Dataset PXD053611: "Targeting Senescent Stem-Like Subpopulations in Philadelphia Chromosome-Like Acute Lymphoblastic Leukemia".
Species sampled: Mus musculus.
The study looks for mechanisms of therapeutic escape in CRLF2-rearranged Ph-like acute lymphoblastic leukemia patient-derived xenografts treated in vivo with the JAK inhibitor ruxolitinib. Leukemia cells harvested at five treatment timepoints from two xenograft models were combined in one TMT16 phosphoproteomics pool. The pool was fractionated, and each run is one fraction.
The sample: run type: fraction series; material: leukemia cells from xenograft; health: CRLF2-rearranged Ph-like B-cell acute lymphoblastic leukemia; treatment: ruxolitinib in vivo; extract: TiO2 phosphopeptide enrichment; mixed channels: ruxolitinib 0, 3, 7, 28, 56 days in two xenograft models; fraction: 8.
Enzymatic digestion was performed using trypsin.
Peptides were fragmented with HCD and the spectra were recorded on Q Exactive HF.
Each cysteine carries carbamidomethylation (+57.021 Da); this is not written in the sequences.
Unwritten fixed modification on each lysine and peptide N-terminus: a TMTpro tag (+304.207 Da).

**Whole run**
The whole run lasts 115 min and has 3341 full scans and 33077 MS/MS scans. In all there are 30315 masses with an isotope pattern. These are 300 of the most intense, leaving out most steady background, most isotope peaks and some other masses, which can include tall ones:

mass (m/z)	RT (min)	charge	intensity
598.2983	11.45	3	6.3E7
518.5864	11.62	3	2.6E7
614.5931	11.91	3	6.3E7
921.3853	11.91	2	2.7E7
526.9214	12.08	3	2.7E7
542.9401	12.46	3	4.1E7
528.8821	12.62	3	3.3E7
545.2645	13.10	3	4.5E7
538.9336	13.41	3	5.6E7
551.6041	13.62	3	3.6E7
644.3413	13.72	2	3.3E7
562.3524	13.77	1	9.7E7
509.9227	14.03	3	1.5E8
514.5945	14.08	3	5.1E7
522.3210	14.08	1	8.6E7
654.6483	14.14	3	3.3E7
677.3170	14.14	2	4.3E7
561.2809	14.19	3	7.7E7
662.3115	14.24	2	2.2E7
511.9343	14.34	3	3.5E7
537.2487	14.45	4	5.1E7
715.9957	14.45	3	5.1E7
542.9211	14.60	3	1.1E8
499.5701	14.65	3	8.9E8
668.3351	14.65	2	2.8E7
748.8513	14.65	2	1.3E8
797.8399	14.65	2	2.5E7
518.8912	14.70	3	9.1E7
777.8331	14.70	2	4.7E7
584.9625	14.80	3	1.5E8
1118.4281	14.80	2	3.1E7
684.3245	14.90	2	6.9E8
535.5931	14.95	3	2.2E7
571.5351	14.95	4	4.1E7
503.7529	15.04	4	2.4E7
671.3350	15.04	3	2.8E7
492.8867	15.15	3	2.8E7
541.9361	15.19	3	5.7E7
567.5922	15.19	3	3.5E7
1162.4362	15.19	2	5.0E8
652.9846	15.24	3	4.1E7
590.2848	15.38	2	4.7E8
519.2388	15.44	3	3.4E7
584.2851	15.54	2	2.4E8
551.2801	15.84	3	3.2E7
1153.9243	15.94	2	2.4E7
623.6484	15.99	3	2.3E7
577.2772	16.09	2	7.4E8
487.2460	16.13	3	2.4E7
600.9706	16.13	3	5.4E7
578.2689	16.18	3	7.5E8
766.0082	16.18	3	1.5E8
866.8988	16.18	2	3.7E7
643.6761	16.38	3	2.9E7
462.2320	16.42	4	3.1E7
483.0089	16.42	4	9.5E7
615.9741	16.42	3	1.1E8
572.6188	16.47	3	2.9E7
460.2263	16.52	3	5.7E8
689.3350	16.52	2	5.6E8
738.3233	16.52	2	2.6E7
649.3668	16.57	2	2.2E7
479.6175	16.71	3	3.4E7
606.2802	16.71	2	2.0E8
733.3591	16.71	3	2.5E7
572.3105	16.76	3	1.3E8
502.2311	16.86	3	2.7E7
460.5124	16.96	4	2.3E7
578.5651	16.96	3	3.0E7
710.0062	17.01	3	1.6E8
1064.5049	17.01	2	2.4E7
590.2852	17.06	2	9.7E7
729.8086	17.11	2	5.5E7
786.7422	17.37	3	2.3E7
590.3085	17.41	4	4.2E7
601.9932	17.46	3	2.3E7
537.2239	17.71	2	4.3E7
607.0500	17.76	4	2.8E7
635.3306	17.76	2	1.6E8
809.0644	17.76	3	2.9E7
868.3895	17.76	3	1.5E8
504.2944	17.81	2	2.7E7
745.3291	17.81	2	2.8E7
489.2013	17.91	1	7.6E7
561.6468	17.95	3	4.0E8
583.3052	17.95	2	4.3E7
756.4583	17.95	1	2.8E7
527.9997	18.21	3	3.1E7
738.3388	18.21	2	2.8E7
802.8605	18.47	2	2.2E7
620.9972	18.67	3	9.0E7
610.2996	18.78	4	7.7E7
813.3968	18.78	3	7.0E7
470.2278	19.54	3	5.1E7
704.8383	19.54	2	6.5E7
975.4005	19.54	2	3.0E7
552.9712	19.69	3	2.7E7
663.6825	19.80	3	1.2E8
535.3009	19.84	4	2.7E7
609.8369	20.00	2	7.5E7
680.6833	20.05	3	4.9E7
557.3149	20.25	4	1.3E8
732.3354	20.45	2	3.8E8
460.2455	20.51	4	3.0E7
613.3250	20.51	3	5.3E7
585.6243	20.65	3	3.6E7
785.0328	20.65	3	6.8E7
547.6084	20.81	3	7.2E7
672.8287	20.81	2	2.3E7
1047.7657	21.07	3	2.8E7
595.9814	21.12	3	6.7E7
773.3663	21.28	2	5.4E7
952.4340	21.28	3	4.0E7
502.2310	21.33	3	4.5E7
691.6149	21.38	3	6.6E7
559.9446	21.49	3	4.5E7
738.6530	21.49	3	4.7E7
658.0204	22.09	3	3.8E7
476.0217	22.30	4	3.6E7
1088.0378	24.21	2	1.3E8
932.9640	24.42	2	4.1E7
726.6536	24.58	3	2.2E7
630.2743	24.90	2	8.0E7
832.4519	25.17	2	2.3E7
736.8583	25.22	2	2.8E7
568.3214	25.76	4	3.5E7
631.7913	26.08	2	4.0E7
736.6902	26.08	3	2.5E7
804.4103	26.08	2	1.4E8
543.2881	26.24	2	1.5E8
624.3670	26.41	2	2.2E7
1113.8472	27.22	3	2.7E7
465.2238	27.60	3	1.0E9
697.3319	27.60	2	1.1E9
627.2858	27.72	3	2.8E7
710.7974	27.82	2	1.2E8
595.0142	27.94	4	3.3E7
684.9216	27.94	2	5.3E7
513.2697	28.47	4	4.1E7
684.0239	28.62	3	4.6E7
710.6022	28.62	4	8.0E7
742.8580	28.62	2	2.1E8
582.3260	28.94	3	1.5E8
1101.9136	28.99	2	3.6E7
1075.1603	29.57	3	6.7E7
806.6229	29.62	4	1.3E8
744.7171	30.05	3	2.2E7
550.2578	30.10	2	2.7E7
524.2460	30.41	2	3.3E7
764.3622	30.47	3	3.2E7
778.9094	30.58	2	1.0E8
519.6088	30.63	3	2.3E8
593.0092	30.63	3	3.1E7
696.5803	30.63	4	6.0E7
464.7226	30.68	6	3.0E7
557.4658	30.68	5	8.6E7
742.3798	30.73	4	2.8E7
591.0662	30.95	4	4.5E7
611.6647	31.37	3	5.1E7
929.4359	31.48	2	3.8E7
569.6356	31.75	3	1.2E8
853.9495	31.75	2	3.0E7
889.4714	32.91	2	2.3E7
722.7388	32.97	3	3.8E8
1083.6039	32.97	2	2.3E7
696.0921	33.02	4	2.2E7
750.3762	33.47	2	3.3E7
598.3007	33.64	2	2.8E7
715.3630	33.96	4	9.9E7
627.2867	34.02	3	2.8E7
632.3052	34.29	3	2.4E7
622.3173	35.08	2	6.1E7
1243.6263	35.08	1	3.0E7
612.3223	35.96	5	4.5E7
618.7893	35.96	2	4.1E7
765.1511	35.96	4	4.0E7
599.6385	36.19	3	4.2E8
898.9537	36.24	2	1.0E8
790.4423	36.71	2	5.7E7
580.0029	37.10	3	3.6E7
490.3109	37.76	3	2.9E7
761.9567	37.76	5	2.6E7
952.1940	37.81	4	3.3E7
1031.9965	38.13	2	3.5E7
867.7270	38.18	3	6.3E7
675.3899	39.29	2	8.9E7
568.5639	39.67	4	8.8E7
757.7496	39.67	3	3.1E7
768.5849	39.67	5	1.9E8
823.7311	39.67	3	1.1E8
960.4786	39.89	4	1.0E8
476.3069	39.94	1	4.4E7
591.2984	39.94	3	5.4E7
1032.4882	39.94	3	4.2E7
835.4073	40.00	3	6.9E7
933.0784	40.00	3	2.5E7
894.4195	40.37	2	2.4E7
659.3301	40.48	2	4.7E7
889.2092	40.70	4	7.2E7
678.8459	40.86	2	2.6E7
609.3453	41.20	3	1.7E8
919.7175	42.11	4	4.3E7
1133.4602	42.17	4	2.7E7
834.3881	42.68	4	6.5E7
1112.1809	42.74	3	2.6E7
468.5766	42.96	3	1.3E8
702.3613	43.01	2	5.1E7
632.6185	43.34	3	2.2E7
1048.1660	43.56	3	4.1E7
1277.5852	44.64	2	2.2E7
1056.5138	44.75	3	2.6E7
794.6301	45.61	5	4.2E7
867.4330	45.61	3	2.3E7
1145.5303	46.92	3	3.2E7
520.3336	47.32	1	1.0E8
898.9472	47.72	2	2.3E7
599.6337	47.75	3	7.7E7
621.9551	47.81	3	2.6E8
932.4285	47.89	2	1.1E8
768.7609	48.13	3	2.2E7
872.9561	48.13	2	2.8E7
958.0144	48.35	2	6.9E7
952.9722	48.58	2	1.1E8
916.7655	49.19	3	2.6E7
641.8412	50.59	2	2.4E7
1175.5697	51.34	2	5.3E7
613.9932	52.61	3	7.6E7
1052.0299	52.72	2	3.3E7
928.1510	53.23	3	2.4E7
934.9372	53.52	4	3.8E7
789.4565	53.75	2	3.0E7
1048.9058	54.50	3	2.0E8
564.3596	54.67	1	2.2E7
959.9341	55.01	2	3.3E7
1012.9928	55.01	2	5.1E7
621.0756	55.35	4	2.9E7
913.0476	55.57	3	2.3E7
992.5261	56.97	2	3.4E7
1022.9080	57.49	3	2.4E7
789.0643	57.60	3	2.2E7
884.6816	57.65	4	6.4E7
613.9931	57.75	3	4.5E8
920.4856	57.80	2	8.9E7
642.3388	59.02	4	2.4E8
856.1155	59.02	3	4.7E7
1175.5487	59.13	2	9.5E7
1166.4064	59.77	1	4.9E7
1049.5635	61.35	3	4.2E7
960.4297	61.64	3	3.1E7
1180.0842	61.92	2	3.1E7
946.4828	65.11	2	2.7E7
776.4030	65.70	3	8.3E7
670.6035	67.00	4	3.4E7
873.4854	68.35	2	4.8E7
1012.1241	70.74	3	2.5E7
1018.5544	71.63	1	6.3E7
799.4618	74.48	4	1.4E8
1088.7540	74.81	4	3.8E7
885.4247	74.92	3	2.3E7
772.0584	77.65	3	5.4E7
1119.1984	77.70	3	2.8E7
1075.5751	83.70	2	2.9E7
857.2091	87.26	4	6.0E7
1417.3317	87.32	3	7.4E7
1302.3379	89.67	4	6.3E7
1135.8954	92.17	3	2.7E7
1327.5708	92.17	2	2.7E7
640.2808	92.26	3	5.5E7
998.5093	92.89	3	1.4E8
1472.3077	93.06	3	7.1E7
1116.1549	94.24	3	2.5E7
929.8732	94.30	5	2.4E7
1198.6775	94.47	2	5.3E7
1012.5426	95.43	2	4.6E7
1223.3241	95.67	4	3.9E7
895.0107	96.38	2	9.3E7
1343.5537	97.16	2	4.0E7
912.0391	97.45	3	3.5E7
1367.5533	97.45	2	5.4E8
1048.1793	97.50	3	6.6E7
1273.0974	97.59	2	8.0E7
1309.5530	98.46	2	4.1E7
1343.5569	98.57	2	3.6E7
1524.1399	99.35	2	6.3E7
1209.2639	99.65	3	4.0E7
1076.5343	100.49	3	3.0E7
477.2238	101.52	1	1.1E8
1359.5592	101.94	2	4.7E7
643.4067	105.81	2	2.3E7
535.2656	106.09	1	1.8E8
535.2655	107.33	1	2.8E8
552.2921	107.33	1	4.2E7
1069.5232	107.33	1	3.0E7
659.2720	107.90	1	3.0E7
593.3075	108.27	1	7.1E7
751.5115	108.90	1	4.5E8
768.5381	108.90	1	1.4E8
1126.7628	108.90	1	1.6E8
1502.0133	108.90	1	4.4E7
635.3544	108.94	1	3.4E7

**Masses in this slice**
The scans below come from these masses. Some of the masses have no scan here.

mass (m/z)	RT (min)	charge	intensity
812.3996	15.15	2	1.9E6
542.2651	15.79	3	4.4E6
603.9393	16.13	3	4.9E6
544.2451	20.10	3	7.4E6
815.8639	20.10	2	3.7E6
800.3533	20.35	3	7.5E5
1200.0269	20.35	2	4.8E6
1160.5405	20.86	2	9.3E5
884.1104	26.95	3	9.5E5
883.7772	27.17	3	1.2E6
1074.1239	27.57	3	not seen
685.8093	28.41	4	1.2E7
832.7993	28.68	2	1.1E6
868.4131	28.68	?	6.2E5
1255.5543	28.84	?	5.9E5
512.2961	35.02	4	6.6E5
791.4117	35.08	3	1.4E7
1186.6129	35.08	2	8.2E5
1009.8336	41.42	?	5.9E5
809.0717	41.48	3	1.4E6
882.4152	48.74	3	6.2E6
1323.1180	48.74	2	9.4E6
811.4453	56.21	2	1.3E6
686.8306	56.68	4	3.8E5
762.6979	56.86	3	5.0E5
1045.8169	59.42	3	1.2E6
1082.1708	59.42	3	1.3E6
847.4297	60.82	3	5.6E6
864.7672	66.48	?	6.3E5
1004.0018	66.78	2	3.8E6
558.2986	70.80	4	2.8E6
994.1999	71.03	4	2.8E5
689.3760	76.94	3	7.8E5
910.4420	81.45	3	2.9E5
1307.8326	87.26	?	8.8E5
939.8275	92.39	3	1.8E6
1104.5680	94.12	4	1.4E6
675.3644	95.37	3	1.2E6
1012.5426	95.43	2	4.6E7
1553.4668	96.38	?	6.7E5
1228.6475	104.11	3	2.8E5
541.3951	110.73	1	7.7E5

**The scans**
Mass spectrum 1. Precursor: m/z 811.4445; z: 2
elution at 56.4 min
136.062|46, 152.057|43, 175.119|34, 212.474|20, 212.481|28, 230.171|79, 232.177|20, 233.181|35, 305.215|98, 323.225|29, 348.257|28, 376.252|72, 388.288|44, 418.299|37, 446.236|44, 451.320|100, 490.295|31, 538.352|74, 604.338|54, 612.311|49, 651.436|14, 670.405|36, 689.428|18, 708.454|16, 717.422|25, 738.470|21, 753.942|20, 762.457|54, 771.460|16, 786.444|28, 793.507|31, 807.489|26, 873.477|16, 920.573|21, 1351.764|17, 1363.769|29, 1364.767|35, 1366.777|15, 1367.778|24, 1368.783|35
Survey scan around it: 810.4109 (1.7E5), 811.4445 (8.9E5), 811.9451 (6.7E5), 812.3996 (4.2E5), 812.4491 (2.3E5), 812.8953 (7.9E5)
Interpretation: ANNLS(+79.97)SLSK - 95%
Marked peaks: {"y1": 451.320, "intact tag": 305.215, "y2": 538.352, "b1": 376.252, "b3": 604.338, "p-98^2": 762.457, "b2": 490.295, "a1": 348.257, "b5-98": 786.444, "y5-98": 807.489, "b4": 717.422, "y4": 738.470, "y6-98": 920.573, "a4": 689.428, "b6-98": 873.477, "y3": 651.436}

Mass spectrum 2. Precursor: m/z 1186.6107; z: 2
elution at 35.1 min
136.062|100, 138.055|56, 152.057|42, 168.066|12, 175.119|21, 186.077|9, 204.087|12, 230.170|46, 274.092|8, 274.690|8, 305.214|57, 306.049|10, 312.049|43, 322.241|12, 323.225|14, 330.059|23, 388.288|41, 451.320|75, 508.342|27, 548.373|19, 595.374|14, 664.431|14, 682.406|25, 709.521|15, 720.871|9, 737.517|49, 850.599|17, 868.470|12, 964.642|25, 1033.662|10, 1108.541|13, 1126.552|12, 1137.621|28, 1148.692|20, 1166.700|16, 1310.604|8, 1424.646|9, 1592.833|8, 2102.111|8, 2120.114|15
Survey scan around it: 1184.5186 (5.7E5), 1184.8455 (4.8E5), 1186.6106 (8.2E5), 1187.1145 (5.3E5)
Interpretation: KLNS(+79.97)DEEGESSGK - 99%
Marked peaks: {"y1": 451.320, "intact tag": 305.214, "b1": 737.517, "p-98^2": 1137.621, "y2": 508.342, "y4": 682.406, "b3": 964.642, "b5-98": 1148.692, "b2": 850.599, "a1": 709.521, "y3": 595.374, "y8-18": 1108.541, "y6": 868.470, "y8": 1126.552, "b4-98": 1033.662, "y11-98": 1424.646, "b9-98": 1592.833, "y10-98": 1310.604}

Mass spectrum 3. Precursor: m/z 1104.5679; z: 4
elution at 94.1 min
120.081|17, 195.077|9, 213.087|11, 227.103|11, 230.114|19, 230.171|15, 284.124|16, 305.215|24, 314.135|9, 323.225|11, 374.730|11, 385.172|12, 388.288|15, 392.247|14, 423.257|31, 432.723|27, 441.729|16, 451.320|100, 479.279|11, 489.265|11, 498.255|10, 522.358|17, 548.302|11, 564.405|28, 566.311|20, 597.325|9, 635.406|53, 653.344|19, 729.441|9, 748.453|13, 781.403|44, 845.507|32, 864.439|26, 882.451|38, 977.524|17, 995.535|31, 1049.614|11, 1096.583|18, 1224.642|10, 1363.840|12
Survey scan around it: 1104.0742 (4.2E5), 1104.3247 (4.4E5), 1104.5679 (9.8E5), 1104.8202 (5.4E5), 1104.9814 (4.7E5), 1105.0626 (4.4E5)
Interpretation: SSSSQTLTQFDSNIAPADPDTAIVHPVPIRM(+15.99)T(+79.97)PSK with an M+2 precursor - 60%; or SSSSQTLTQFDS(+79.97)NIAPADPDTAIVHPVPIRM(+15.99)TPSK with an M+2 precursor - 15%; or SSSSQTLTQFDSNIAPADPDT(+79.97)AIVHPVPIRM(+15.99)TPSK with an M+2 precursor - 5%; or something else - 20%
Positional isomers that this scan does not fully resolve.
Marked peaks, taking the likeliest candidate: {"y1": 451.320, "y3": 635.406, "b5": 781.403, "b6": 882.451, "b7": 995.535, "b6-18": 864.439, "intact tag": 305.215, "b3": 566.311, "internal QT": 230.114, "b4": 653.344, "b8": 1096.583, "F immonium": 120.081, "b7-18": 977.524, "internal PAD": 284.124, "b1": 392.247, "internal PDTA": 385.172, "b2": 479.279, "b3-18": 548.302, "internal DP": 213.087, "b9": 1224.642, "internal PDTAI": 498.255, "internal PDTAIV": 597.325, "internal PDT": 314.135}

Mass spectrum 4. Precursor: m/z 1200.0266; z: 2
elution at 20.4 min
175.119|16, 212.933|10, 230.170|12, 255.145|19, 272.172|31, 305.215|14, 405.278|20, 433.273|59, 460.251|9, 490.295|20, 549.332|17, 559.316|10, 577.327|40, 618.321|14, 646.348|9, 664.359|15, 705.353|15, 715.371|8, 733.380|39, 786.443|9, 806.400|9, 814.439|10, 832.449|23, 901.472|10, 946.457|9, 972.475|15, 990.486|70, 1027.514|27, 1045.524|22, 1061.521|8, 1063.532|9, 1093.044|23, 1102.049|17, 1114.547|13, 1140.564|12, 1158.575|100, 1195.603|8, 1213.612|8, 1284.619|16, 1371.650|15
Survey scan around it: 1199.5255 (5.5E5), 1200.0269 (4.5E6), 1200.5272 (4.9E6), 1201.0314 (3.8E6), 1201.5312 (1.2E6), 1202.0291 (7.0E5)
Interpretation: QGSSS(+79.97)VSGS(+79.97)PAPSTSGTSTPR - 85%; or QGSS(+79.97)SVSGS(+79.97)PAPSTSGTSTPR - 5%
Positional isomers that this scan does not fully resolve.
Marked peaks, taking the likeliest candidate: {"y12": 1158.575, "y10": 990.486, "b1": 433.273, "b3": 577.327, "b5-98": 733.380, "y2": 272.172, "b6-98": 832.449, "b2": 490.295, "a1": 405.278, "y2-17": 255.145, "a3": 549.332, "y1": 175.119, "y14-98": 1284.619, "b4": 664.359, "y7": 705.353, "y15-98": 1371.650, "y10-18": 972.475, "y6": 618.321, "intact tag": 305.215, "y12-18": 1140.564, "b3-18": 559.316, "y4": 460.251, "y8": 806.400, "b4-18": 646.348, "y11": 1061.521}

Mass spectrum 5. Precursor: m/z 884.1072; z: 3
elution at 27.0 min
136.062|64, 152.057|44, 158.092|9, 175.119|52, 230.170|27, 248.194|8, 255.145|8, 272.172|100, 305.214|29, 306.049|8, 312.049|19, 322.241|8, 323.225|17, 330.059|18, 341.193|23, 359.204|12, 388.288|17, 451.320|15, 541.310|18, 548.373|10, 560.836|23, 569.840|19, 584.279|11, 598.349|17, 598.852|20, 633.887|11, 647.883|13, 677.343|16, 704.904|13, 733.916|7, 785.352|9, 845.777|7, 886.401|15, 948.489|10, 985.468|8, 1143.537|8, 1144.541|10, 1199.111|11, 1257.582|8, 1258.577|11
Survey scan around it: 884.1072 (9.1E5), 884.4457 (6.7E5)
Interpretation: KGTENGVNGTVTSNGADS(+79.97)PR with an M+1 precursor - 95%
Marked peaks: {"y2": 272.172, "y1": 175.119, "intact tag": 305.214, "b5-18^2": 560.836, "y3-98": 341.193, "b6^2 13C": 598.852, "b5^2": 569.840, "b6^2": 598.349, "y9-98": 886.401, "b7^2": 647.883, "b8^2": 704.904, "y6-98": 584.279, "y13-98 13C": 1258.577, "y12-98 13C": 1144.541, "y8-98": 785.352, "y1-17": 158.092, "y2-17": 255.145, "y12-98": 1143.537, "y13-98": 1257.582, "y10-98": 985.468}

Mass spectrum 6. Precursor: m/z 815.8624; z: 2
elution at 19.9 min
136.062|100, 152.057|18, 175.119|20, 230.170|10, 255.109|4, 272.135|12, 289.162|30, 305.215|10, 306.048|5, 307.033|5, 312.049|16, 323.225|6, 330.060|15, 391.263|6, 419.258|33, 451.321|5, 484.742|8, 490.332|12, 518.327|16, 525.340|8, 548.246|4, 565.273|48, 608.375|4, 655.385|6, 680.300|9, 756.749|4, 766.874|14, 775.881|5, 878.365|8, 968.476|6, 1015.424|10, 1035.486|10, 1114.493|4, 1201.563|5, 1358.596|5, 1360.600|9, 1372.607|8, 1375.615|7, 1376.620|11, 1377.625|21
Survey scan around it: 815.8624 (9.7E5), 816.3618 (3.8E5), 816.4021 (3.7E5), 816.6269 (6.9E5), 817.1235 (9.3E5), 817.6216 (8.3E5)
Interpretation: NVHS(+79.97)EDFENR - 99%
Marked peaks: {"y4": 565.273, "b1": 419.258, "y2": 289.162, "y1": 175.119, "b2": 518.327, "p-98^2": 766.874, "y2-17": 272.135, "a2": 490.332, "y8-98": 1015.424, "intact tag": 305.215, "y5": 680.300, "y7-98": 878.365, "b6-98^2": 484.742, "b6-98": 968.476, "a1": 391.263, "b3": 655.385, "y4-17": 548.246, "y9-98": 1114.493}

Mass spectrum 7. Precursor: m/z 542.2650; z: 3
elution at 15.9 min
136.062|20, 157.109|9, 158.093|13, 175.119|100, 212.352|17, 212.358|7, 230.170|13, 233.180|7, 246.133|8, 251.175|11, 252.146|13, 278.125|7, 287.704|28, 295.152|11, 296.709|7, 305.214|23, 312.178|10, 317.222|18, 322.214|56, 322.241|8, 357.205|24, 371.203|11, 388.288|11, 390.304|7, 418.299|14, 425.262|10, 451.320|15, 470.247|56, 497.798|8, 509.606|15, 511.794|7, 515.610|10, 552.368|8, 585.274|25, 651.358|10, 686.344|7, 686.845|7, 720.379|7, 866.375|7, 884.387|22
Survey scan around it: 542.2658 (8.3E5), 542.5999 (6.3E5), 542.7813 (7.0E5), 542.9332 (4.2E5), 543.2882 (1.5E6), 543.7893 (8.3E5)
Interpretation: LRSPS(+79.97)N(+0.98)DSAHR - 35%; or LRS(+79.97)PSNDSAHR with an M+1 precursor - 15%; or something else - 50%
Marked peaks, taking the likeliest candidate: {"y1": 175.119, "b3-18^2": 322.214, "y4": 470.247, "b2^2": 287.704, "y5": 585.274, "intact tag": 305.214, "p-98^3": 509.606, "b1": 418.299, "y1-17": 158.093, "y2-17": 295.152, "y2": 312.178, "y1-18": 157.109, "a1": 390.304, "y8-98": 866.375}

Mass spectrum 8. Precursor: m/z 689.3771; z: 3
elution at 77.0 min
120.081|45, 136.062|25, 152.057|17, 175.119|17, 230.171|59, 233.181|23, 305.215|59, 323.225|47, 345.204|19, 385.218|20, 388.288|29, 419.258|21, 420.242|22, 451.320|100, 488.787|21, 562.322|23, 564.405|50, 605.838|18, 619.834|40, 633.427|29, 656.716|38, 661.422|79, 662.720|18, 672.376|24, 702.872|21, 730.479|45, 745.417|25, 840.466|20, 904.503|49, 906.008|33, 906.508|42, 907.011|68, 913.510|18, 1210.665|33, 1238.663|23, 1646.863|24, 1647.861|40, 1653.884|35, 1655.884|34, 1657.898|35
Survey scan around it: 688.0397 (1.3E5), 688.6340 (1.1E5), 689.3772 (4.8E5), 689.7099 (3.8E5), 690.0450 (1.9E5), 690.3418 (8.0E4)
Interpretation: NNRPAFFSPS(+79.97)LK - 99%
Marked peaks: {"y1": 451.320, "intact tag": 305.215, "y2": 564.405, "F immonium": 120.081, "y4-98": 730.479, "b8^2": 619.834, "y11": 1647.861, "p-98^3": 656.716, "a8": 1210.665, "y3-98": 633.427, "b3-17": 672.376, "b8": 1238.663, "b5-18^2": 420.242, "b10-98^2": 702.872, "b1": 419.258, "b4-17^2": 385.218, "b5-17": 840.466, "b3^2": 345.204}

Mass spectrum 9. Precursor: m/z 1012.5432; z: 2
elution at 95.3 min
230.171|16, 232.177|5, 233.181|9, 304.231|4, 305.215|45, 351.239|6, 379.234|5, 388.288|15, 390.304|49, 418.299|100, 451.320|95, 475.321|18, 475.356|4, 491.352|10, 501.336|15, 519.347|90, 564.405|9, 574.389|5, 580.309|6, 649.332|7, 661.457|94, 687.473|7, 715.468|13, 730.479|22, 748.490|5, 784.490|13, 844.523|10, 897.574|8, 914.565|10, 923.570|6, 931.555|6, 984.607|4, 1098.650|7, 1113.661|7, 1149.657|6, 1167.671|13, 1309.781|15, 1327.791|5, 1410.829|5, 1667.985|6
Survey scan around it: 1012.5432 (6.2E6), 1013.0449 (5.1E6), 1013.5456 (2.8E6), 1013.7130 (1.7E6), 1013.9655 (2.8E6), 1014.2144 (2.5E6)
Interpretation: LTPVS(+79.97)LSNS(+79.97)PIK - 98%
Marked peaks: {"b1": 418.299, "y1": 451.320, "y3": 661.457, "b2": 519.347, "a1": 390.304, "intact tag": 305.215, "y4-98": 730.479, "b2-18": 501.336, "b5-98": 784.490, "b4": 715.468, "y5-98": 844.523, "a2": 491.352, "y2": 564.405, "b6-98": 897.574, "a4": 687.473, "b8-98": 1098.650, "y6-98": 931.555, "b7-98": 984.607}

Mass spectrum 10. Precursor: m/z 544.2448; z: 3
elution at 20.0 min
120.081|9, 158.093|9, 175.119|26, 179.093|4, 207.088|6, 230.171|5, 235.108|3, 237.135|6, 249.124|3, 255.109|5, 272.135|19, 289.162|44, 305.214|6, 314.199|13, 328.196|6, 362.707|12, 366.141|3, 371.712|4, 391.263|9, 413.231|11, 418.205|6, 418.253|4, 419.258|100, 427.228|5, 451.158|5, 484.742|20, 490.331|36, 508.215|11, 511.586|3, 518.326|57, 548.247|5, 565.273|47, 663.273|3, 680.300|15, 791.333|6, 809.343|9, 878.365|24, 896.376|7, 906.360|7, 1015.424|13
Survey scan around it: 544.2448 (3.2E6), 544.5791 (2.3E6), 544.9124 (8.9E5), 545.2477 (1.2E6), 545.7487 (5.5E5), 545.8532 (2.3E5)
Same neutral mass as scan 6, at another charge and at about the same time. The peaks in common include scan 6's b1, b2, y1, y2, y4 and y5.
Interpretation: NVHS(+79.97)EDFENR - 99%
Marked peaks: {"b1": 419.258, "b2": 518.326, "y4": 565.273, "y2": 289.162, "a2": 490.331, "y1": 175.119, "y7-98": 878.365, "b6-98^2": 484.742, "y2-17": 272.135, "y5": 680.300, "y8-98": 1015.424, "b4-98^2": 362.707, "y8-98^2": 508.215, "y6": 809.343, "F immonium": 120.081, "a1": 391.263, "y1-17": 158.093, "intact tag": 305.214, "internal VH": 237.135, "b3^2": 328.196, "y6-18": 791.333, "y3": 418.205, "y4-17": 548.247, "b5-98^2": 427.228, "y5-17": 663.273, "p-98^3": 511.586}

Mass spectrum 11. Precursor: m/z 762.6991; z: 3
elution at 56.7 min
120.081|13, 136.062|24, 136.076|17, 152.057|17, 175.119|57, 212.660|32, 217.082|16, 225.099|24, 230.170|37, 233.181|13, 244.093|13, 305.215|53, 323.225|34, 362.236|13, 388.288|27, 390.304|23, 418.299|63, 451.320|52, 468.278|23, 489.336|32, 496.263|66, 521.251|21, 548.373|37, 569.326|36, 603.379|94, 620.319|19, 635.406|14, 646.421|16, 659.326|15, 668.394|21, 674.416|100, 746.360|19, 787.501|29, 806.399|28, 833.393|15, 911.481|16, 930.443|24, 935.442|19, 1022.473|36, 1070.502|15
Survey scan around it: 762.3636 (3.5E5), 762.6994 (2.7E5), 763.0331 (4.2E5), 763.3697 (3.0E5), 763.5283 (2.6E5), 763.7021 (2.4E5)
Interpretation: LANALSEDT(+79.97)GPSSYPSHR - 90%; or LANALS(+79.97)EDTGPSSYPSHR - 10%
Positional isomers that this scan does not fully resolve.
Marked peaks, taking the likeliest candidate: {"b4": 674.416, "b3": 603.379, "y4": 496.263, "b1": 418.299, "y1": 175.119, "intact tag": 305.215, "b2": 489.336, "b5": 787.501, "internal SH": 225.099, "y8": 930.443, "a1": 390.304, "y6": 746.360, "Y immonium": 136.076, "internal SE": 217.082, "a4": 646.421, "y5": 659.326, "y7": 833.393, "y10-98": 1070.502}

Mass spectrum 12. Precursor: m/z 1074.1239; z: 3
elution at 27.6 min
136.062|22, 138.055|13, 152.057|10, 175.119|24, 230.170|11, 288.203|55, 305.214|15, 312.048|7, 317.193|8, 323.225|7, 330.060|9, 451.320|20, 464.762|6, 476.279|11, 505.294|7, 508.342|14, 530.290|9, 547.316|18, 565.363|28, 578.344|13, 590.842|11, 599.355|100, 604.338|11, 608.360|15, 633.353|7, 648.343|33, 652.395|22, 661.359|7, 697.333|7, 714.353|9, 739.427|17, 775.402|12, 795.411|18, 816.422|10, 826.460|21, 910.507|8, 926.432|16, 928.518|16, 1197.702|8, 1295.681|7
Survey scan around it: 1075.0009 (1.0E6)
Interpretation: GGGAGGNS(+79.97)DSDNIDSTDCNSESSSGGK - 55%; or GGGAGGNSDS(+79.97)DNIDSTDCNSESSSGGK - 20%; or GGGAGGNSDSDNIDSTDCNS(+79.97)ESSSGGK - 5%; or GGGAGGNSDSDNIDS(+79.97)TDCNSESSSGGK - 5%; or something else - 15%
Positional isomers that this scan does not fully resolve.
Marked peaks, taking the likeliest candidate: {"y3": 565.363, "y4": 652.395, "y6": 826.460, "y1": 451.320, "b4": 547.316, "y5": 739.427, "intact tag": 305.214, "y2": 508.342, "b7": 775.402, "b3": 476.279, "b5": 604.338, "b6": 661.359}

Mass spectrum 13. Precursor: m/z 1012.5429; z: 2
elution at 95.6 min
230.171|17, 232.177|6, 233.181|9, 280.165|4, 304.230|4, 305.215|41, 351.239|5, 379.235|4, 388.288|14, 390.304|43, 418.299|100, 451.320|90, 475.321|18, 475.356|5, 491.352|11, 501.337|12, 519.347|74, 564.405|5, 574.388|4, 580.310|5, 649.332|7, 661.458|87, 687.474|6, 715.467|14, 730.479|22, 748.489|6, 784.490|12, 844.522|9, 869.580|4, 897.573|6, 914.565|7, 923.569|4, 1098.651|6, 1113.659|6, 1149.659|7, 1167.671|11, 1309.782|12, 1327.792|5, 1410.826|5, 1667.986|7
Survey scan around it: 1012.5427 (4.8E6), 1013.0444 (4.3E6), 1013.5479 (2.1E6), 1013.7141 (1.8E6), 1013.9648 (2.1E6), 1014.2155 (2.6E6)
The same precursor as scan 9 and at about the same time. Shared peaks include that scan's b1, b2, b4, y1, y2 and y3.
Interpretation: LTPVS(+79.97)LSNS(+79.97)PIK - 75%; or LTPVSLS(+79.97)NS(+79.97)PIK - 20%
Positional isomers that this scan does not fully resolve.
Marked peaks, taking the likeliest candidate: {"b1": 418.299, "y1": 451.320, "y3": 661.458, "b2": 519.347, "a1": 390.304, "intact tag": 305.215, "y4-98": 730.479, "b4": 715.467, "b2-18": 501.337, "b5-98": 784.490, "a2": 491.352, "y5-98": 844.522, "a4": 687.474, "b6-98": 897.573, "b8-98": 1098.651, "y2": 564.405}

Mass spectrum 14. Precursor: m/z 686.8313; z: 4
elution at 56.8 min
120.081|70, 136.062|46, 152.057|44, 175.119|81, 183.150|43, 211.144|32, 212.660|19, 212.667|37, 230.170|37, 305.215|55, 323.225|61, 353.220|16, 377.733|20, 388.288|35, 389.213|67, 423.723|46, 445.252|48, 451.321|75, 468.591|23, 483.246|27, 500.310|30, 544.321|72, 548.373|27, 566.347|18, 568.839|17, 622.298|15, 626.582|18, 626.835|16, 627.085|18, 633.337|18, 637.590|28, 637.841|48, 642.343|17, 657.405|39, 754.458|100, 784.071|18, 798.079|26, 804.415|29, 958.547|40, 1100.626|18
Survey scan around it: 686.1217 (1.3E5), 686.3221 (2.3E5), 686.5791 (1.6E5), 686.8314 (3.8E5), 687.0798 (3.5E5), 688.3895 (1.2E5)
Interpretation: NRSDS(+79.97)STSRTS(+79.97)AAGFPLVAAQR with an M+1 precursor - 30%; or NRSDS(+79.97)STS(+79.97)RTSAAGFPLVAAQR with an M+1 precursor - 15%; or NRSDS(+79.97)S(+79.97)TSRTSAAGFPLVAAQR with an M+1 precursor - 10%; or NRSDS(+79.97)STSRT(+79.97)SAAGFPLVAAQR with an M+1 precursor - 10%; or something else - 35%
Positional isomers that this scan does not fully resolve.
Marked peaks, taking the likeliest candidate: {"y7": 754.458, "y1": 175.119, "y5": 544.321, "F immonium": 120.081, "b4^2": 389.213, "intact tag": 305.215, "y4": 445.252, "b5-98^2": 423.723, "internal PL-28": 183.150, "y9": 958.547, "y6": 657.405, "internal PL": 211.144, "y7^2": 377.733, "y11": 1100.626}

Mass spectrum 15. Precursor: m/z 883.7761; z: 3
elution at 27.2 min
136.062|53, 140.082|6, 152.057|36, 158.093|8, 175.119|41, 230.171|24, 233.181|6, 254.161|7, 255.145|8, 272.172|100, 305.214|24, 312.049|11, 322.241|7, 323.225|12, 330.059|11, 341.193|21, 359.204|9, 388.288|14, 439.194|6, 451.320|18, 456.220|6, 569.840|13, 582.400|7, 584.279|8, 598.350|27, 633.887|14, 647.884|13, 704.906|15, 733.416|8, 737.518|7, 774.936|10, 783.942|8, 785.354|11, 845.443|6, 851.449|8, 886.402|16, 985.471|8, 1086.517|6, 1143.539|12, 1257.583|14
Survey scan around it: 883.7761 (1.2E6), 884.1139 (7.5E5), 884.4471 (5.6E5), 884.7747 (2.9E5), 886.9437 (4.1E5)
Interpretation: KGTENGVNGTVTSNGADS(+79.97)PR - 99%
Marked peaks: {"y2": 272.172, "y1": 175.119, "b6^2": 598.350, "intact tag": 305.214, "y3-98": 341.193, "y9-98": 886.402, "b8^2": 704.906, "y13-98": 1257.583, "b7^2": 647.884, "b5^2": 569.840, "y12-98": 1143.539, "y8-98": 785.354, "b10-18^2": 774.936, "y1-17": 158.093, "b10^2": 783.942, "y10-98": 985.471, "b9^2": 733.416, "y2-17": 255.145, "y6-98": 584.279, "y2-18": 254.161, "b1": 737.518, "y11-98": 1086.517, "y4-98": 456.220}

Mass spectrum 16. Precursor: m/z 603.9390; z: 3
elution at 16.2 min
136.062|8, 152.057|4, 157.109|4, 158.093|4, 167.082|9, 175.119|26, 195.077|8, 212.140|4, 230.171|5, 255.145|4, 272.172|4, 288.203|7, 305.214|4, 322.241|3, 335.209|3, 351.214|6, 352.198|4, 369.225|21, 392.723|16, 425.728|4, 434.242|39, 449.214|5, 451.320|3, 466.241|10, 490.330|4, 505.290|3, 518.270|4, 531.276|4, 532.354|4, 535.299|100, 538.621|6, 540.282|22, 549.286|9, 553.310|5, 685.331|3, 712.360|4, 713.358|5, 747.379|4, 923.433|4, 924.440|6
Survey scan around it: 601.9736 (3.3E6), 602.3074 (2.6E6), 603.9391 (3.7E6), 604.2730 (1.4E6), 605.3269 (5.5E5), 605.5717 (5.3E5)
Interpretation: ARHDT(+79.97)PDPS(+79.97)PPR - 99%
Marked peaks: {"y5-98": 535.299, "b5-98^2": 434.242, "y1": 175.119, "b7-98^2": 540.282, "y3": 369.225, "b4^2": 392.723, "y3-18": 351.214, "y2": 272.172, "y1-17": 158.093, "intact tag": 305.214, "y2-17": 255.145, "y3-17": 352.198, "y7-98": 747.379, "y1-18": 157.109, "b2": 532.354, "b3^2": 335.209}

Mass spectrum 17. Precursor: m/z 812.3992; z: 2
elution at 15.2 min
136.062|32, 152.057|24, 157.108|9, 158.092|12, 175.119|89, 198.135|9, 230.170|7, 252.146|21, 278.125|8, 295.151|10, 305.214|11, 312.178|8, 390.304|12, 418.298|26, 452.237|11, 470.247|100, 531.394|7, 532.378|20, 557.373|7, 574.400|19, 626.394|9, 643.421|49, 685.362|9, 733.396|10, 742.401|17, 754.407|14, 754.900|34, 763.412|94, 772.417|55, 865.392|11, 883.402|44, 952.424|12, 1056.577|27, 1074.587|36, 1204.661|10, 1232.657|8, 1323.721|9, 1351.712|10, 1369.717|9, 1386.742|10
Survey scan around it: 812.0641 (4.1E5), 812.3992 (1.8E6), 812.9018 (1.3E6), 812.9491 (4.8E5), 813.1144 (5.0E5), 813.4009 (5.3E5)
Interpretation: LRS(+79.97)PSNDSAHR - 98%
Marked peaks: {"y4": 470.247, "p-98^2": 763.412, "y1": 175.119, "b3-98": 643.421, "y8": 883.402, "b7-98": 1056.577, "b1": 418.298, "b2": 574.400, "y9-98": 952.424, "y1-17": 158.092, "a1": 390.304, "y8-18": 865.392, "y4-18": 452.237, "intact tag": 305.214, "y2-17": 295.151, "b10-98": 1351.712, "y1-18": 157.108, "y2": 312.178, "b2-17": 557.373}

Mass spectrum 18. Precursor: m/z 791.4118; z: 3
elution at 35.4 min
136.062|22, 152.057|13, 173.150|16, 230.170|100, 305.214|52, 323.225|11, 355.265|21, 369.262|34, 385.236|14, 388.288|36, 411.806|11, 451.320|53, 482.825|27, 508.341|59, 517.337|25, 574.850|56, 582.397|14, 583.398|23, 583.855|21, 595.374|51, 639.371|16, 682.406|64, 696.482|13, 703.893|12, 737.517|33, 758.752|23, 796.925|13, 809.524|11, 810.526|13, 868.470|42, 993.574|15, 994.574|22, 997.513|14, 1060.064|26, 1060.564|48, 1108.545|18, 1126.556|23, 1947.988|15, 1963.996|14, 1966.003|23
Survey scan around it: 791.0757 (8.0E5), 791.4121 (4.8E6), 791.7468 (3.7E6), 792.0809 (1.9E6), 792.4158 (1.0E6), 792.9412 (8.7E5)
The same neutral mass as scan 2, in a different charge state and at about the same time. The peaks in common include that scan's b1, y1, y2, y3, y4, y6 and y8.
Interpretation: KLNS(+79.97)DEEGESSGK - 99%
Marked peaks: {"y4": 682.406, "y2": 508.341, "b5-98^2": 574.850, "y1": 451.320, "intact tag": 305.214, "y3": 595.374, "y6": 868.470, "b1^2": 369.262, "b1": 737.517, "b3^2": 482.825, "b4-98^2": 517.337, "p-98^3": 758.752, "y8": 1126.556, "y8-18": 1108.545, "b6-98^2": 639.371, "y7": 997.513, "b9-98^2": 796.925, "b7-98^2": 703.893}

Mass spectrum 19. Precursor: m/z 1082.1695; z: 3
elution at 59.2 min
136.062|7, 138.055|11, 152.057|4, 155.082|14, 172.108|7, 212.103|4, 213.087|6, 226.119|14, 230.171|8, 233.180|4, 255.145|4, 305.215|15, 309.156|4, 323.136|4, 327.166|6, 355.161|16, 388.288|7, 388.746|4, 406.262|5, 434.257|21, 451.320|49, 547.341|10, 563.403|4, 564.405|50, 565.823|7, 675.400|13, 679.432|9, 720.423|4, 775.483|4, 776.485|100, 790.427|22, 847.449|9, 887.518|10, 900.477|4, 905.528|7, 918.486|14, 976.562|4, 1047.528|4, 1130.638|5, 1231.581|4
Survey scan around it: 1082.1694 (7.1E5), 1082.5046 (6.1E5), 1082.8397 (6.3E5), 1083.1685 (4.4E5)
Interpretation: ELQDGAES(+79.97)N(+0.98)GGGGGGGAGSGGGPGAEPDLK - 90%
Marked peaks: {"y4": 776.485, "y2": 564.405, "y1": 451.320, "b4": 790.427, "b1": 434.257, "internal PGAE": 355.161, "intact tag": 305.215, "b6": 918.486, "internal PGA": 226.119, "internal GP": 155.082, "b3": 675.400, "b2": 547.341, "y5-18": 887.518, "y3": 679.432, "b5": 847.449, "y8^2": 565.823, "y5": 905.528, "internal PD": 213.087, "a1": 406.262, "y8": 1130.638, "b7": 1047.528, "y4^2": 388.746, "internal GGP": 212.103, "b9-98": 1231.581, "b6-18": 900.477, "y6": 976.562}

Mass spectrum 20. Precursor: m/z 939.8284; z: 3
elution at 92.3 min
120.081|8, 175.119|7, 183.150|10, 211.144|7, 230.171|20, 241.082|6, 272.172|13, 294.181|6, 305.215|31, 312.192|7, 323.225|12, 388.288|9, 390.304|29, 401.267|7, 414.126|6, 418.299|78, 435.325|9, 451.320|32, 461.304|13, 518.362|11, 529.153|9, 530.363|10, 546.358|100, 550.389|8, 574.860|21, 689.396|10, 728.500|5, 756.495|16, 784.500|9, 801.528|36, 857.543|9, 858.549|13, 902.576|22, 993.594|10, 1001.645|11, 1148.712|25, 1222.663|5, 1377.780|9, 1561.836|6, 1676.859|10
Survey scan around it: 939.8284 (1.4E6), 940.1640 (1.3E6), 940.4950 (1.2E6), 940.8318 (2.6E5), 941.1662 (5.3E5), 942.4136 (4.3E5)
Interpretation: LQPLTSVDS(+79.97)DNDFVTPKPR - 85%; or LQPLTS(+79.97)VDSDNDFVTPKPR - 10%
Positional isomers that this scan does not fully resolve.
Marked peaks, taking the likeliest candidate: {"b2": 546.358, "b1": 418.299, "y4": 801.528, "intact tag": 305.215, "a1": 390.304, "y7": 1148.712, "y5": 902.576, "y7^2": 574.860, "b4": 756.495, "y2": 272.172, "a2": 518.362, "y6": 1001.645, "internal PK": 530.363, "internal PL-28": 183.150, "y9^2": 689.396, "y12-98": 1676.859, "y9": 1377.780, "b5": 857.543, "y4-17": 784.500, "F immonium": 120.081, "internal PLT": 312.192, "y4^2": 401.267, "internal PL": 211.144, "y1": 175.119, "internal PLT-18": 294.181, "y11-98": 1561.836, "a4": 728.500}

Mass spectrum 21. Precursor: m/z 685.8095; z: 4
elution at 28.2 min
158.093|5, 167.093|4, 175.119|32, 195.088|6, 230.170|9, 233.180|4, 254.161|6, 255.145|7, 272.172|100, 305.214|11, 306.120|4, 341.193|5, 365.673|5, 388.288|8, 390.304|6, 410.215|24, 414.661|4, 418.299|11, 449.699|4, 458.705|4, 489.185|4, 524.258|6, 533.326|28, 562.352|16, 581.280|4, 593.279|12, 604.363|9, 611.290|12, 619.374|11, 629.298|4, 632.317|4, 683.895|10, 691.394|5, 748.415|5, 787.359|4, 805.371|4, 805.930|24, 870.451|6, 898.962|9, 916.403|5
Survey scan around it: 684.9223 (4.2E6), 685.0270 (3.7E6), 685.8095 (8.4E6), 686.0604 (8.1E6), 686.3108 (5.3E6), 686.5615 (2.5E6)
Interpretation: IDASKNEEDEGHS(+79.97)NSS(+79.97)PR - 55%; or IDASKNEEDEGHSNS(+79.97)S(+79.97)PR - 40%
Positional isomers that this scan does not fully resolve.
Marked peaks, taking the likeliest candidate: {"y2": 272.172, "y1": 175.119, "b2": 533.326, "b9^2": 805.930, "b5^2": 562.352, "b1": 418.299, "b6^2": 619.374, "intact tag": 305.214, "b7^2": 683.895, "b3": 604.363, "b11^2": 898.962, "y2-17": 255.145, "internal GH": 195.088, "b10^2": 870.451, "y2-18": 254.161, "a1": 390.304, "y3-98": 341.193, "y1-17": 158.093, "b8^2": 748.415, "b4": 691.394, "internal GH-28": 167.093}

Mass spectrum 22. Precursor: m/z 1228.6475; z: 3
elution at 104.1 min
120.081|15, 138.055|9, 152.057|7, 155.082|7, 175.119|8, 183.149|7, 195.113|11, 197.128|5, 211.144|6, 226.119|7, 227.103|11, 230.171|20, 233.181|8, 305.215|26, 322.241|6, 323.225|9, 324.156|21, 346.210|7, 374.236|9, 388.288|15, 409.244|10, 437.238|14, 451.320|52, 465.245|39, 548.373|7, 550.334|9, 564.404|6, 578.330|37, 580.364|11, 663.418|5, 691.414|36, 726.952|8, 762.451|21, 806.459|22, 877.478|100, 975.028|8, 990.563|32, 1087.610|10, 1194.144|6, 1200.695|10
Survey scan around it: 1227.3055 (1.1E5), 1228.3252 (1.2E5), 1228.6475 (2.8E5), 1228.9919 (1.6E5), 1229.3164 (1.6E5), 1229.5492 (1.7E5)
Interpretation: CLLADLPLPPELPGGDDLSKS(+79.97)PEEK with an M+1 precursor - 75%; or CLLADLPLPPELPGGDDLS(+79.97)KSPEEK with an M+1 precursor - 15%
Positional isomers that this scan does not fully resolve.
Marked peaks, taking the likeliest candidate: {"b5": 877.478, "y1": 451.320, "b1": 465.245, "b2": 578.330, "b3": 691.414, "b6": 990.563, "intact tag": 305.215, "y4": 806.459, "b4": 762.451, "internal PPE": 324.156, "internal LPPE": 437.238, "internal PP": 195.113, "y2": 580.364, "internal PE": 227.103, "b8": 1200.695, "b7": 1087.610, "a2": 550.334, "y13-98^2": 975.028, "internal LP-28": 183.149, "internal PG": 155.082, "internal LP": 211.144, "a3": 663.418}

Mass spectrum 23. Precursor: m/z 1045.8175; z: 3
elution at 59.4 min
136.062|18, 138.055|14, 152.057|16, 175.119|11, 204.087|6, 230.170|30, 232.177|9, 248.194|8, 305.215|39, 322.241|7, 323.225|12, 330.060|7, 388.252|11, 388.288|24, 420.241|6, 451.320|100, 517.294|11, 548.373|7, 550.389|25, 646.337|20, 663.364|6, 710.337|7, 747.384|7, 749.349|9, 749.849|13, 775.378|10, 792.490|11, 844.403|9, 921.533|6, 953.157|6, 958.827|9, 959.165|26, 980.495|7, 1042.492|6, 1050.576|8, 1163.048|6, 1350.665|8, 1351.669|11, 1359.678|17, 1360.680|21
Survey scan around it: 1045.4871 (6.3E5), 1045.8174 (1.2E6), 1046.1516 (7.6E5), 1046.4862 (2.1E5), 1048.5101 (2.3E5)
Interpretation: M(+15.99)EEES(+79.97)QS(+79.97)QGRDLTLEENQVK with an M+1 precursor - 35%; or M(+15.99)EEES(+79.97)QSQGRDLT(+79.97)LEENQVK with an M+1 precursor - 35%; or M(+15.99)EEESQS(+79.97)QGRDLT(+79.97)LEENQVK with an M+1 precursor - 15%
Positional isomers that this scan does not fully resolve.
Marked peaks, taking the likeliest candidate: {"y1": 451.320, "intact tag": 305.215, "y2": 550.389, "b3-64": 646.337, "y4": 792.490, "b2-64": 517.294, "b4-64": 775.378, "y6": 1050.576, "b3": 710.337, "y5": 921.533}

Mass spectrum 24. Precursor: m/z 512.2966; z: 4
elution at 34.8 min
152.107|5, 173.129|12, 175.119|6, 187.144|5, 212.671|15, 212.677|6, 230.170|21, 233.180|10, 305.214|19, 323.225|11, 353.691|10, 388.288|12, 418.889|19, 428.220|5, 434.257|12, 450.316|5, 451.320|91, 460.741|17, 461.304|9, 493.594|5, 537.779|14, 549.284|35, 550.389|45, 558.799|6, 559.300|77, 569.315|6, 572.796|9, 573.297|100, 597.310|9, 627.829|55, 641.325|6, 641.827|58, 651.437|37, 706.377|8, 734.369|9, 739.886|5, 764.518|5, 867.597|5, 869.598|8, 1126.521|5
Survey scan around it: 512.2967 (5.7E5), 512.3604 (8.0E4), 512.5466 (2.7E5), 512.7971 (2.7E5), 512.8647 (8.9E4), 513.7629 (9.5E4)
Interpretation: EDSQRPGAHLTVK - 99%
Marked peaks: {"b8^2": 573.297, "y1": 451.320, "b9^2": 641.827, "y2": 550.389, "y3": 651.437, "b2": 549.284, "intact tag": 305.214, "b5^2": 460.741, "b7^2": 537.779, "b1": 434.257, "b11-18^2": 739.886, "b9^3": 428.220, "y4": 764.518}

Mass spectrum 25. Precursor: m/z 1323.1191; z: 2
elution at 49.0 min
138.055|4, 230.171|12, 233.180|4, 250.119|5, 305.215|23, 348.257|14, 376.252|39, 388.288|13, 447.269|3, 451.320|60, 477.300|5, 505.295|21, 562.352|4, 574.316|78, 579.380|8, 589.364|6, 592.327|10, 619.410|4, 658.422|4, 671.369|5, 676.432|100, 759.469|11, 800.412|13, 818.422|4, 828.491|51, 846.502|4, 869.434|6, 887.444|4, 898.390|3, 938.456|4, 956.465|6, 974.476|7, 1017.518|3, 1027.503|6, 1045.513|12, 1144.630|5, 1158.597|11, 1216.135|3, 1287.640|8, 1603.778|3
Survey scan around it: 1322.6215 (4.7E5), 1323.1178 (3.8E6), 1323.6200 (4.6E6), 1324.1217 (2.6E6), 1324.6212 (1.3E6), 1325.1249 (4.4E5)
Interpretation: AES(+79.97)PETSAVESTQST(+79.97)PQK - 85%; or something else - 15%
Marked peaks: {"y3": 676.432, "b3-98": 574.316, "y1": 451.320, "b1": 376.252, "intact tag": 305.215, "b2": 505.295, "a1": 348.257, "b5-98": 800.412, "y4-98": 759.469, "b9-98": 1158.597, "b10-98": 1287.640, "y2": 579.380, "a2": 477.300, "b4-98": 671.369, "y5-98": 846.502, "y3-18": 658.422, "y2-17": 562.352, "b5": 898.390, "b13-98": 1603.778}

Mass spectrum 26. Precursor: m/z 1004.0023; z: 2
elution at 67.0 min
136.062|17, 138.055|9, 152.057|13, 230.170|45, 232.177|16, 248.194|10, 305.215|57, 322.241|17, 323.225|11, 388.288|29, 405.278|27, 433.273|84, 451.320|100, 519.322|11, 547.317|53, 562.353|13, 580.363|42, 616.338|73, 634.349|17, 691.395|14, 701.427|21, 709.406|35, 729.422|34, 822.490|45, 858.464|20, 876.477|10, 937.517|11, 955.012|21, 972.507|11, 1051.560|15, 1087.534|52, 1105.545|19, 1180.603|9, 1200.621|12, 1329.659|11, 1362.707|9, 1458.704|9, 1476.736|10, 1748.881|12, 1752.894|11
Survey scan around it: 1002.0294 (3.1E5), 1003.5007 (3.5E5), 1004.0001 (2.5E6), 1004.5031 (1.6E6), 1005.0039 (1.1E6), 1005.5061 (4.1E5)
Interpretation: AS(+79.97)NGIENDEIEK - 60%; or AS(+79.97)NGIENDEEIK - 15%; or something else - 25%
Two adjacent residues could be the other way round.
Marked peaks, taking the likeliest candidate: {"y1": 451.320, "b4-98": 616.338, "intact tag": 305.215, "b8-98": 1087.534, "y4": 822.490, "y2": 580.363, "b5-98": 729.422, "p-98^2": 955.012, "b6-98": 858.464, "y6": 1051.560, "y2-18": 562.353, "b7-98": 972.507, "y5": 937.517, "b10-98": 1329.659, "y7": 1180.603, "b11-98": 1458.704}

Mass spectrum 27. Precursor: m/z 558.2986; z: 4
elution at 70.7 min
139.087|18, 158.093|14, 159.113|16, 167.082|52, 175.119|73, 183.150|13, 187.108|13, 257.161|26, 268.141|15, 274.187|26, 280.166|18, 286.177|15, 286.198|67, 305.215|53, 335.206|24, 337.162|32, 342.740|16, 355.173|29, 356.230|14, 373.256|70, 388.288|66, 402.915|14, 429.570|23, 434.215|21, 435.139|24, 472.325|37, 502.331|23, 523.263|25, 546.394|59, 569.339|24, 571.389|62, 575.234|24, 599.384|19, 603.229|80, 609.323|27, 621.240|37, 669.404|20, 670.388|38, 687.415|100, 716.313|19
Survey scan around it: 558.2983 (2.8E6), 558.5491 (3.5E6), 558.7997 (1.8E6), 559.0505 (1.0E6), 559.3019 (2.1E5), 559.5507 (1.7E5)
Interpretation: unknown

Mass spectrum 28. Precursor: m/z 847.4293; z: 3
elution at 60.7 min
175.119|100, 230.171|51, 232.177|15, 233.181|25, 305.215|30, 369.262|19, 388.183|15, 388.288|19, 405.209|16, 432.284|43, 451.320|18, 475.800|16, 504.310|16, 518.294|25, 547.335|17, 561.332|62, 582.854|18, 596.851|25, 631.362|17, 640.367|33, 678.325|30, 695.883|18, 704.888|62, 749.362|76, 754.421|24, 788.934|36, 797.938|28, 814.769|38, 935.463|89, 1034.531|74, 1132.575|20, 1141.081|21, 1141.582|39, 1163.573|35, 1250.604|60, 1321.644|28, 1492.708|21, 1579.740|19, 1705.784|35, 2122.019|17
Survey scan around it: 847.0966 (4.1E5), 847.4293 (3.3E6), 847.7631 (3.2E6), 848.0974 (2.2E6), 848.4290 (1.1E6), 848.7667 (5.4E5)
Interpretation: KGS(+79.97)SGNASEVSVACLTER - 95%
Marked peaks: {"y1": 175.119, "y8": 935.463, "y6": 749.362, "y9": 1034.531, "b6-98^2": 561.332, "b9-98^2": 704.888, "y11": 1250.604, "b3-98^2": 432.284, "p-98^3": 814.769, "y17-98": 1705.784, "y10": 1163.573, "b8-98^2": 640.367, "y5": 678.325, "intact tag": 305.215, "y12": 1321.644, "b11-98^2": 797.938, "y4": 518.294, "b7-98^2": 596.851, "b10-98^2": 754.421, "y14": 1492.708, "b1^2": 369.262, "y15": 1579.740, "y3": 405.209, "b5-98^2": 504.310, "b4-98^2": 475.800, "y3-17": 388.183}

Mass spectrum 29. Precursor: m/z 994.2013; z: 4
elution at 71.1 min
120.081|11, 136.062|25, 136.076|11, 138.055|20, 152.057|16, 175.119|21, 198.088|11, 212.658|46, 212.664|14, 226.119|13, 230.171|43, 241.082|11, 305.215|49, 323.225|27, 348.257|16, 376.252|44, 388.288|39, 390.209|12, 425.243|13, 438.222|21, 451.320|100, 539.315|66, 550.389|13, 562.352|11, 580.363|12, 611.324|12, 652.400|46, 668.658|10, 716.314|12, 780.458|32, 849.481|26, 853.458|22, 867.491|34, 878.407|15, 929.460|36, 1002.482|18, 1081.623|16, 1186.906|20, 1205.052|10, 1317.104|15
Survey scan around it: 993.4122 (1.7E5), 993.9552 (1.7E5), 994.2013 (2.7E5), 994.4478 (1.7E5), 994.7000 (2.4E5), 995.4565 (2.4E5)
Interpretation: AYLQSITPQGYS(+79.97)DS(+79.97)EERESM(+15.99)PRDGESEK - 20%; or AYLQSITPQGYS(+79.97)DSEERES(+79.97)M(+15.99)PRDGESEK - 15%; or AYLQSITPQGYSDS(+79.97)EERES(+79.97)M(+15.99)PRDGESEK - 15%; or AYLQSITPQGY(+79.97)S(+79.97)DSEERESM(+15.99)PRDGESEK - 10%; or something else - 40%
Positional isomers that this scan does not fully resolve.
Marked peaks, taking the likeliest candidate: {"y1": 451.320, "b2": 539.315, "intact tag": 305.215, "b3": 652.400, "b1": 376.252, "b5": 867.491, "b4": 780.458, "b5-18": 849.481, "y5": 853.458, "b7": 1081.623, "a1": 348.257, "internal PQ": 226.119, "y8^2": 611.324, "y4-17^2": 390.209, "y2": 580.363, "y2-18": 562.352, "Y immonium": 136.076}

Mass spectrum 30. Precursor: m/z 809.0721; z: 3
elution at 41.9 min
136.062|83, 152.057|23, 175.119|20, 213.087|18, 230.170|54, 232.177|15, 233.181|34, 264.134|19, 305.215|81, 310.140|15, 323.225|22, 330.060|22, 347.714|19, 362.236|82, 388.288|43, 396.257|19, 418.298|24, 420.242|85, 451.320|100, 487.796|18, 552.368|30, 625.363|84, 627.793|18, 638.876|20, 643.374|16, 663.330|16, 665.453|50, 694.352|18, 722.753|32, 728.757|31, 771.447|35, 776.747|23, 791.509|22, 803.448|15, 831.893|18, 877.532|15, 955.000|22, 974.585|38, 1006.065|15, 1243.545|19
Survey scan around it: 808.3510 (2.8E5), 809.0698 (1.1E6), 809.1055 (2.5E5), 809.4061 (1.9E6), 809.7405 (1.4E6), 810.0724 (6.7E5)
Interpretation: DHS(+79.97)NNDREVPPDITK - 99%
Marked peaks: {"y1": 451.320, "b1": 420.242, "intact tag": 305.215, "y3": 665.453, "y6": 974.585, "y2": 552.368, "y6^2": 487.796, "b12-98^2": 831.893, "b8-98^2": 627.793, "internal PPD": 310.140, "y5": 877.532}

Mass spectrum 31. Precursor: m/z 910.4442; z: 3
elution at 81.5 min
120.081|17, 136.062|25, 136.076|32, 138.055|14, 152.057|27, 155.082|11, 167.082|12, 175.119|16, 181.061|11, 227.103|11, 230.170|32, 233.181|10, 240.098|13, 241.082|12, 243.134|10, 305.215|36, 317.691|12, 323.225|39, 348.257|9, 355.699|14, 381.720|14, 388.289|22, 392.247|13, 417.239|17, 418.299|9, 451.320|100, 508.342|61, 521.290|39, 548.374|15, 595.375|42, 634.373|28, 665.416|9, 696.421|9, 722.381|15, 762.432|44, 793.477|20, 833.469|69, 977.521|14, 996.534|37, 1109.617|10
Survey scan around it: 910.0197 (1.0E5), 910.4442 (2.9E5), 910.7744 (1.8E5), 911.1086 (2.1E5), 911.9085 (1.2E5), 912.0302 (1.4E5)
Interpretation: SELQAYIEQCQDS(+79.97)PTSGK - 90%
Marked peaks: {"y1": 451.320, "b5": 833.469, "y2": 508.342, "b4": 762.432, "y3": 595.375, "b2": 521.290, "b6": 996.534, "intact tag": 305.215, "Y immonium": 136.076, "b3": 634.373, "y5": 793.477, "y7-98": 977.521, "b1": 392.247, "b7": 1109.617, "internal EL": 243.134, "y4": 696.421}

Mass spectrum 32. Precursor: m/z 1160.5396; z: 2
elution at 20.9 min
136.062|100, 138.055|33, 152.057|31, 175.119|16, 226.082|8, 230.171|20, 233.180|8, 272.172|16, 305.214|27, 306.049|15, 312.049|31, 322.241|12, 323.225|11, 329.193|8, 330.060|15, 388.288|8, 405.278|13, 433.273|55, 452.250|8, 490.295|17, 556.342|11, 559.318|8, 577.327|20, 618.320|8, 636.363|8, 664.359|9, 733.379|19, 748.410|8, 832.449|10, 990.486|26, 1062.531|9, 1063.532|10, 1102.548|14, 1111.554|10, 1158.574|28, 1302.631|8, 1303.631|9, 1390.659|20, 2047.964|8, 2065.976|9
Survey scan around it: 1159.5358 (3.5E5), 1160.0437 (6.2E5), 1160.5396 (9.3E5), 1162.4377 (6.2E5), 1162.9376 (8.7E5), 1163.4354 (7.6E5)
Interpretation: QGSSS(+79.97)VSGSPAPSTSGTSTPR with an M+1 precursor - 65%; or QGSSSVS(+79.97)GSPAPSTSGTSTPR with an M+1 precursor - 20%; or something else - 15%
Positional isomers that this scan does not fully resolve.
Marked peaks, taking the likeliest candidate: {"b1": 433.273, "y12": 1158.574, "intact tag": 305.214, "y10": 990.486, "b3": 577.327, "b5-98": 733.379, "b2": 490.295, "y2": 272.172, "y1": 175.119, "a1": 405.278, "b9-98": 1063.532, "b6-98": 832.449, "y14 13C": 1303.631, "b4": 664.359, "y14": 1302.631, "b3-18": 559.318, "a4": 636.363, "y6": 618.320}

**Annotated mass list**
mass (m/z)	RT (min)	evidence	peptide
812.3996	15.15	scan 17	LRS(+79.97)PSNDSAHR
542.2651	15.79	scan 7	LRSPS(+79.97)N(+0.98)DSAHR (only a guess)
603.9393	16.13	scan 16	ARHDT(+79.97)PDPS(+79.97)PPR
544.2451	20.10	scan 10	NVHS(+79.97)EDFENR
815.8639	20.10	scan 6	NVHS(+79.97)EDFENR
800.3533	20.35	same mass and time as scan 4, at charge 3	QGSSS(+79.97)VSGS(+79.97)PAPSTSGTSTPR (site uncertain)
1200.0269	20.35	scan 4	QGSSS(+79.97)VSGS(+79.97)PAPSTSGTSTPR (site uncertain)
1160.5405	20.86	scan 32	QGSSS(+79.97)VSGSPAPSTSGTSTPR with an M+1 precursor (site uncertain)
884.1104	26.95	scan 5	KGTENGVNGTVTSNGADS(+79.97)PR with an M+1 precursor
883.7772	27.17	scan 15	KGTENGVNGTVTSNGADS(+79.97)PR
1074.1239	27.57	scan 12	GGGAGGNS(+79.97)DSDNIDSTDCNSESSSGGK (site uncertain)
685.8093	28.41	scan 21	IDASKNEEDEGHS(+79.97)NSS(+79.97)PR (site uncertain)
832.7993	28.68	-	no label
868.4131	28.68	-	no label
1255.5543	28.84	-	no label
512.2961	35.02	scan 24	EDSQRPGAHLTVK
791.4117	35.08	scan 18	KLNS(+79.97)DEEGESSGK
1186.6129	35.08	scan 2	KLNS(+79.97)DEEGESSGK
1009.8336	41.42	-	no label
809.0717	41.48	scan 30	DHS(+79.97)NNDREVPPDITK
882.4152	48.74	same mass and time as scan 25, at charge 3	AES(+79.97)PETSAVESTQST(+79.97)PQK
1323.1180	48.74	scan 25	AES(+79.97)PETSAVESTQST(+79.97)PQK
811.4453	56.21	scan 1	ANNLS(+79.97)SLSK
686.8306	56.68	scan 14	NRSDS(+79.97)STSRTS(+79.97)AAGFPLVAAQR with an M+1 precursor (only a guess)
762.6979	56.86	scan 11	LANALSEDT(+79.97)GPSSYPSHR (site uncertain)
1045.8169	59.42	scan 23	M(+15.99)EEES(+79.97)QS(+79.97)QGRDLTLEENQVK with an M+1 precursor (site uncertain)
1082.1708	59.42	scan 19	ELQDGAES(+79.97)N(+0.98)GGGGGGGAGSGGGPGAEPDLK
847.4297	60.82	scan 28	KGS(+79.97)SGNASEVSVACLTER
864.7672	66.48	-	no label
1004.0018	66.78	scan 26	AS(+79.97)NGIENDEIEK (uncertain)
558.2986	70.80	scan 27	no label
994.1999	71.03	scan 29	AYLQSITPQGYS(+79.97)DS(+79.97)EERESM(+15.99)PRDGESEK (only a guess)
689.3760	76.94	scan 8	NNRPAFFSPS(+79.97)LK
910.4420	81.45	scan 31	SELQAYIEQCQDS(+79.97)PTSGK
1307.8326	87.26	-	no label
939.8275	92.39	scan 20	LQPLTSVDS(+79.97)DNDFVTPKPR (site uncertain)
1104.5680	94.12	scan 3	SSSSQTLTQFDSNIAPADPDTAIVHPVPIRM(+15.99)T(+79.97)PSK with an M+2 precursor (site uncertain)
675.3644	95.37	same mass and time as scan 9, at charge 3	LTPVS(+79.97)LSNS(+79.97)PIK
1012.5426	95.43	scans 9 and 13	LTPVS(+79.97)LSNS(+79.97)PIK
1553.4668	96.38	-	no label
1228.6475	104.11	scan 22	CLLADLPLPPELPGGDDLSKS(+79.97)PEEK with an M+1 precursor (site uncertain)
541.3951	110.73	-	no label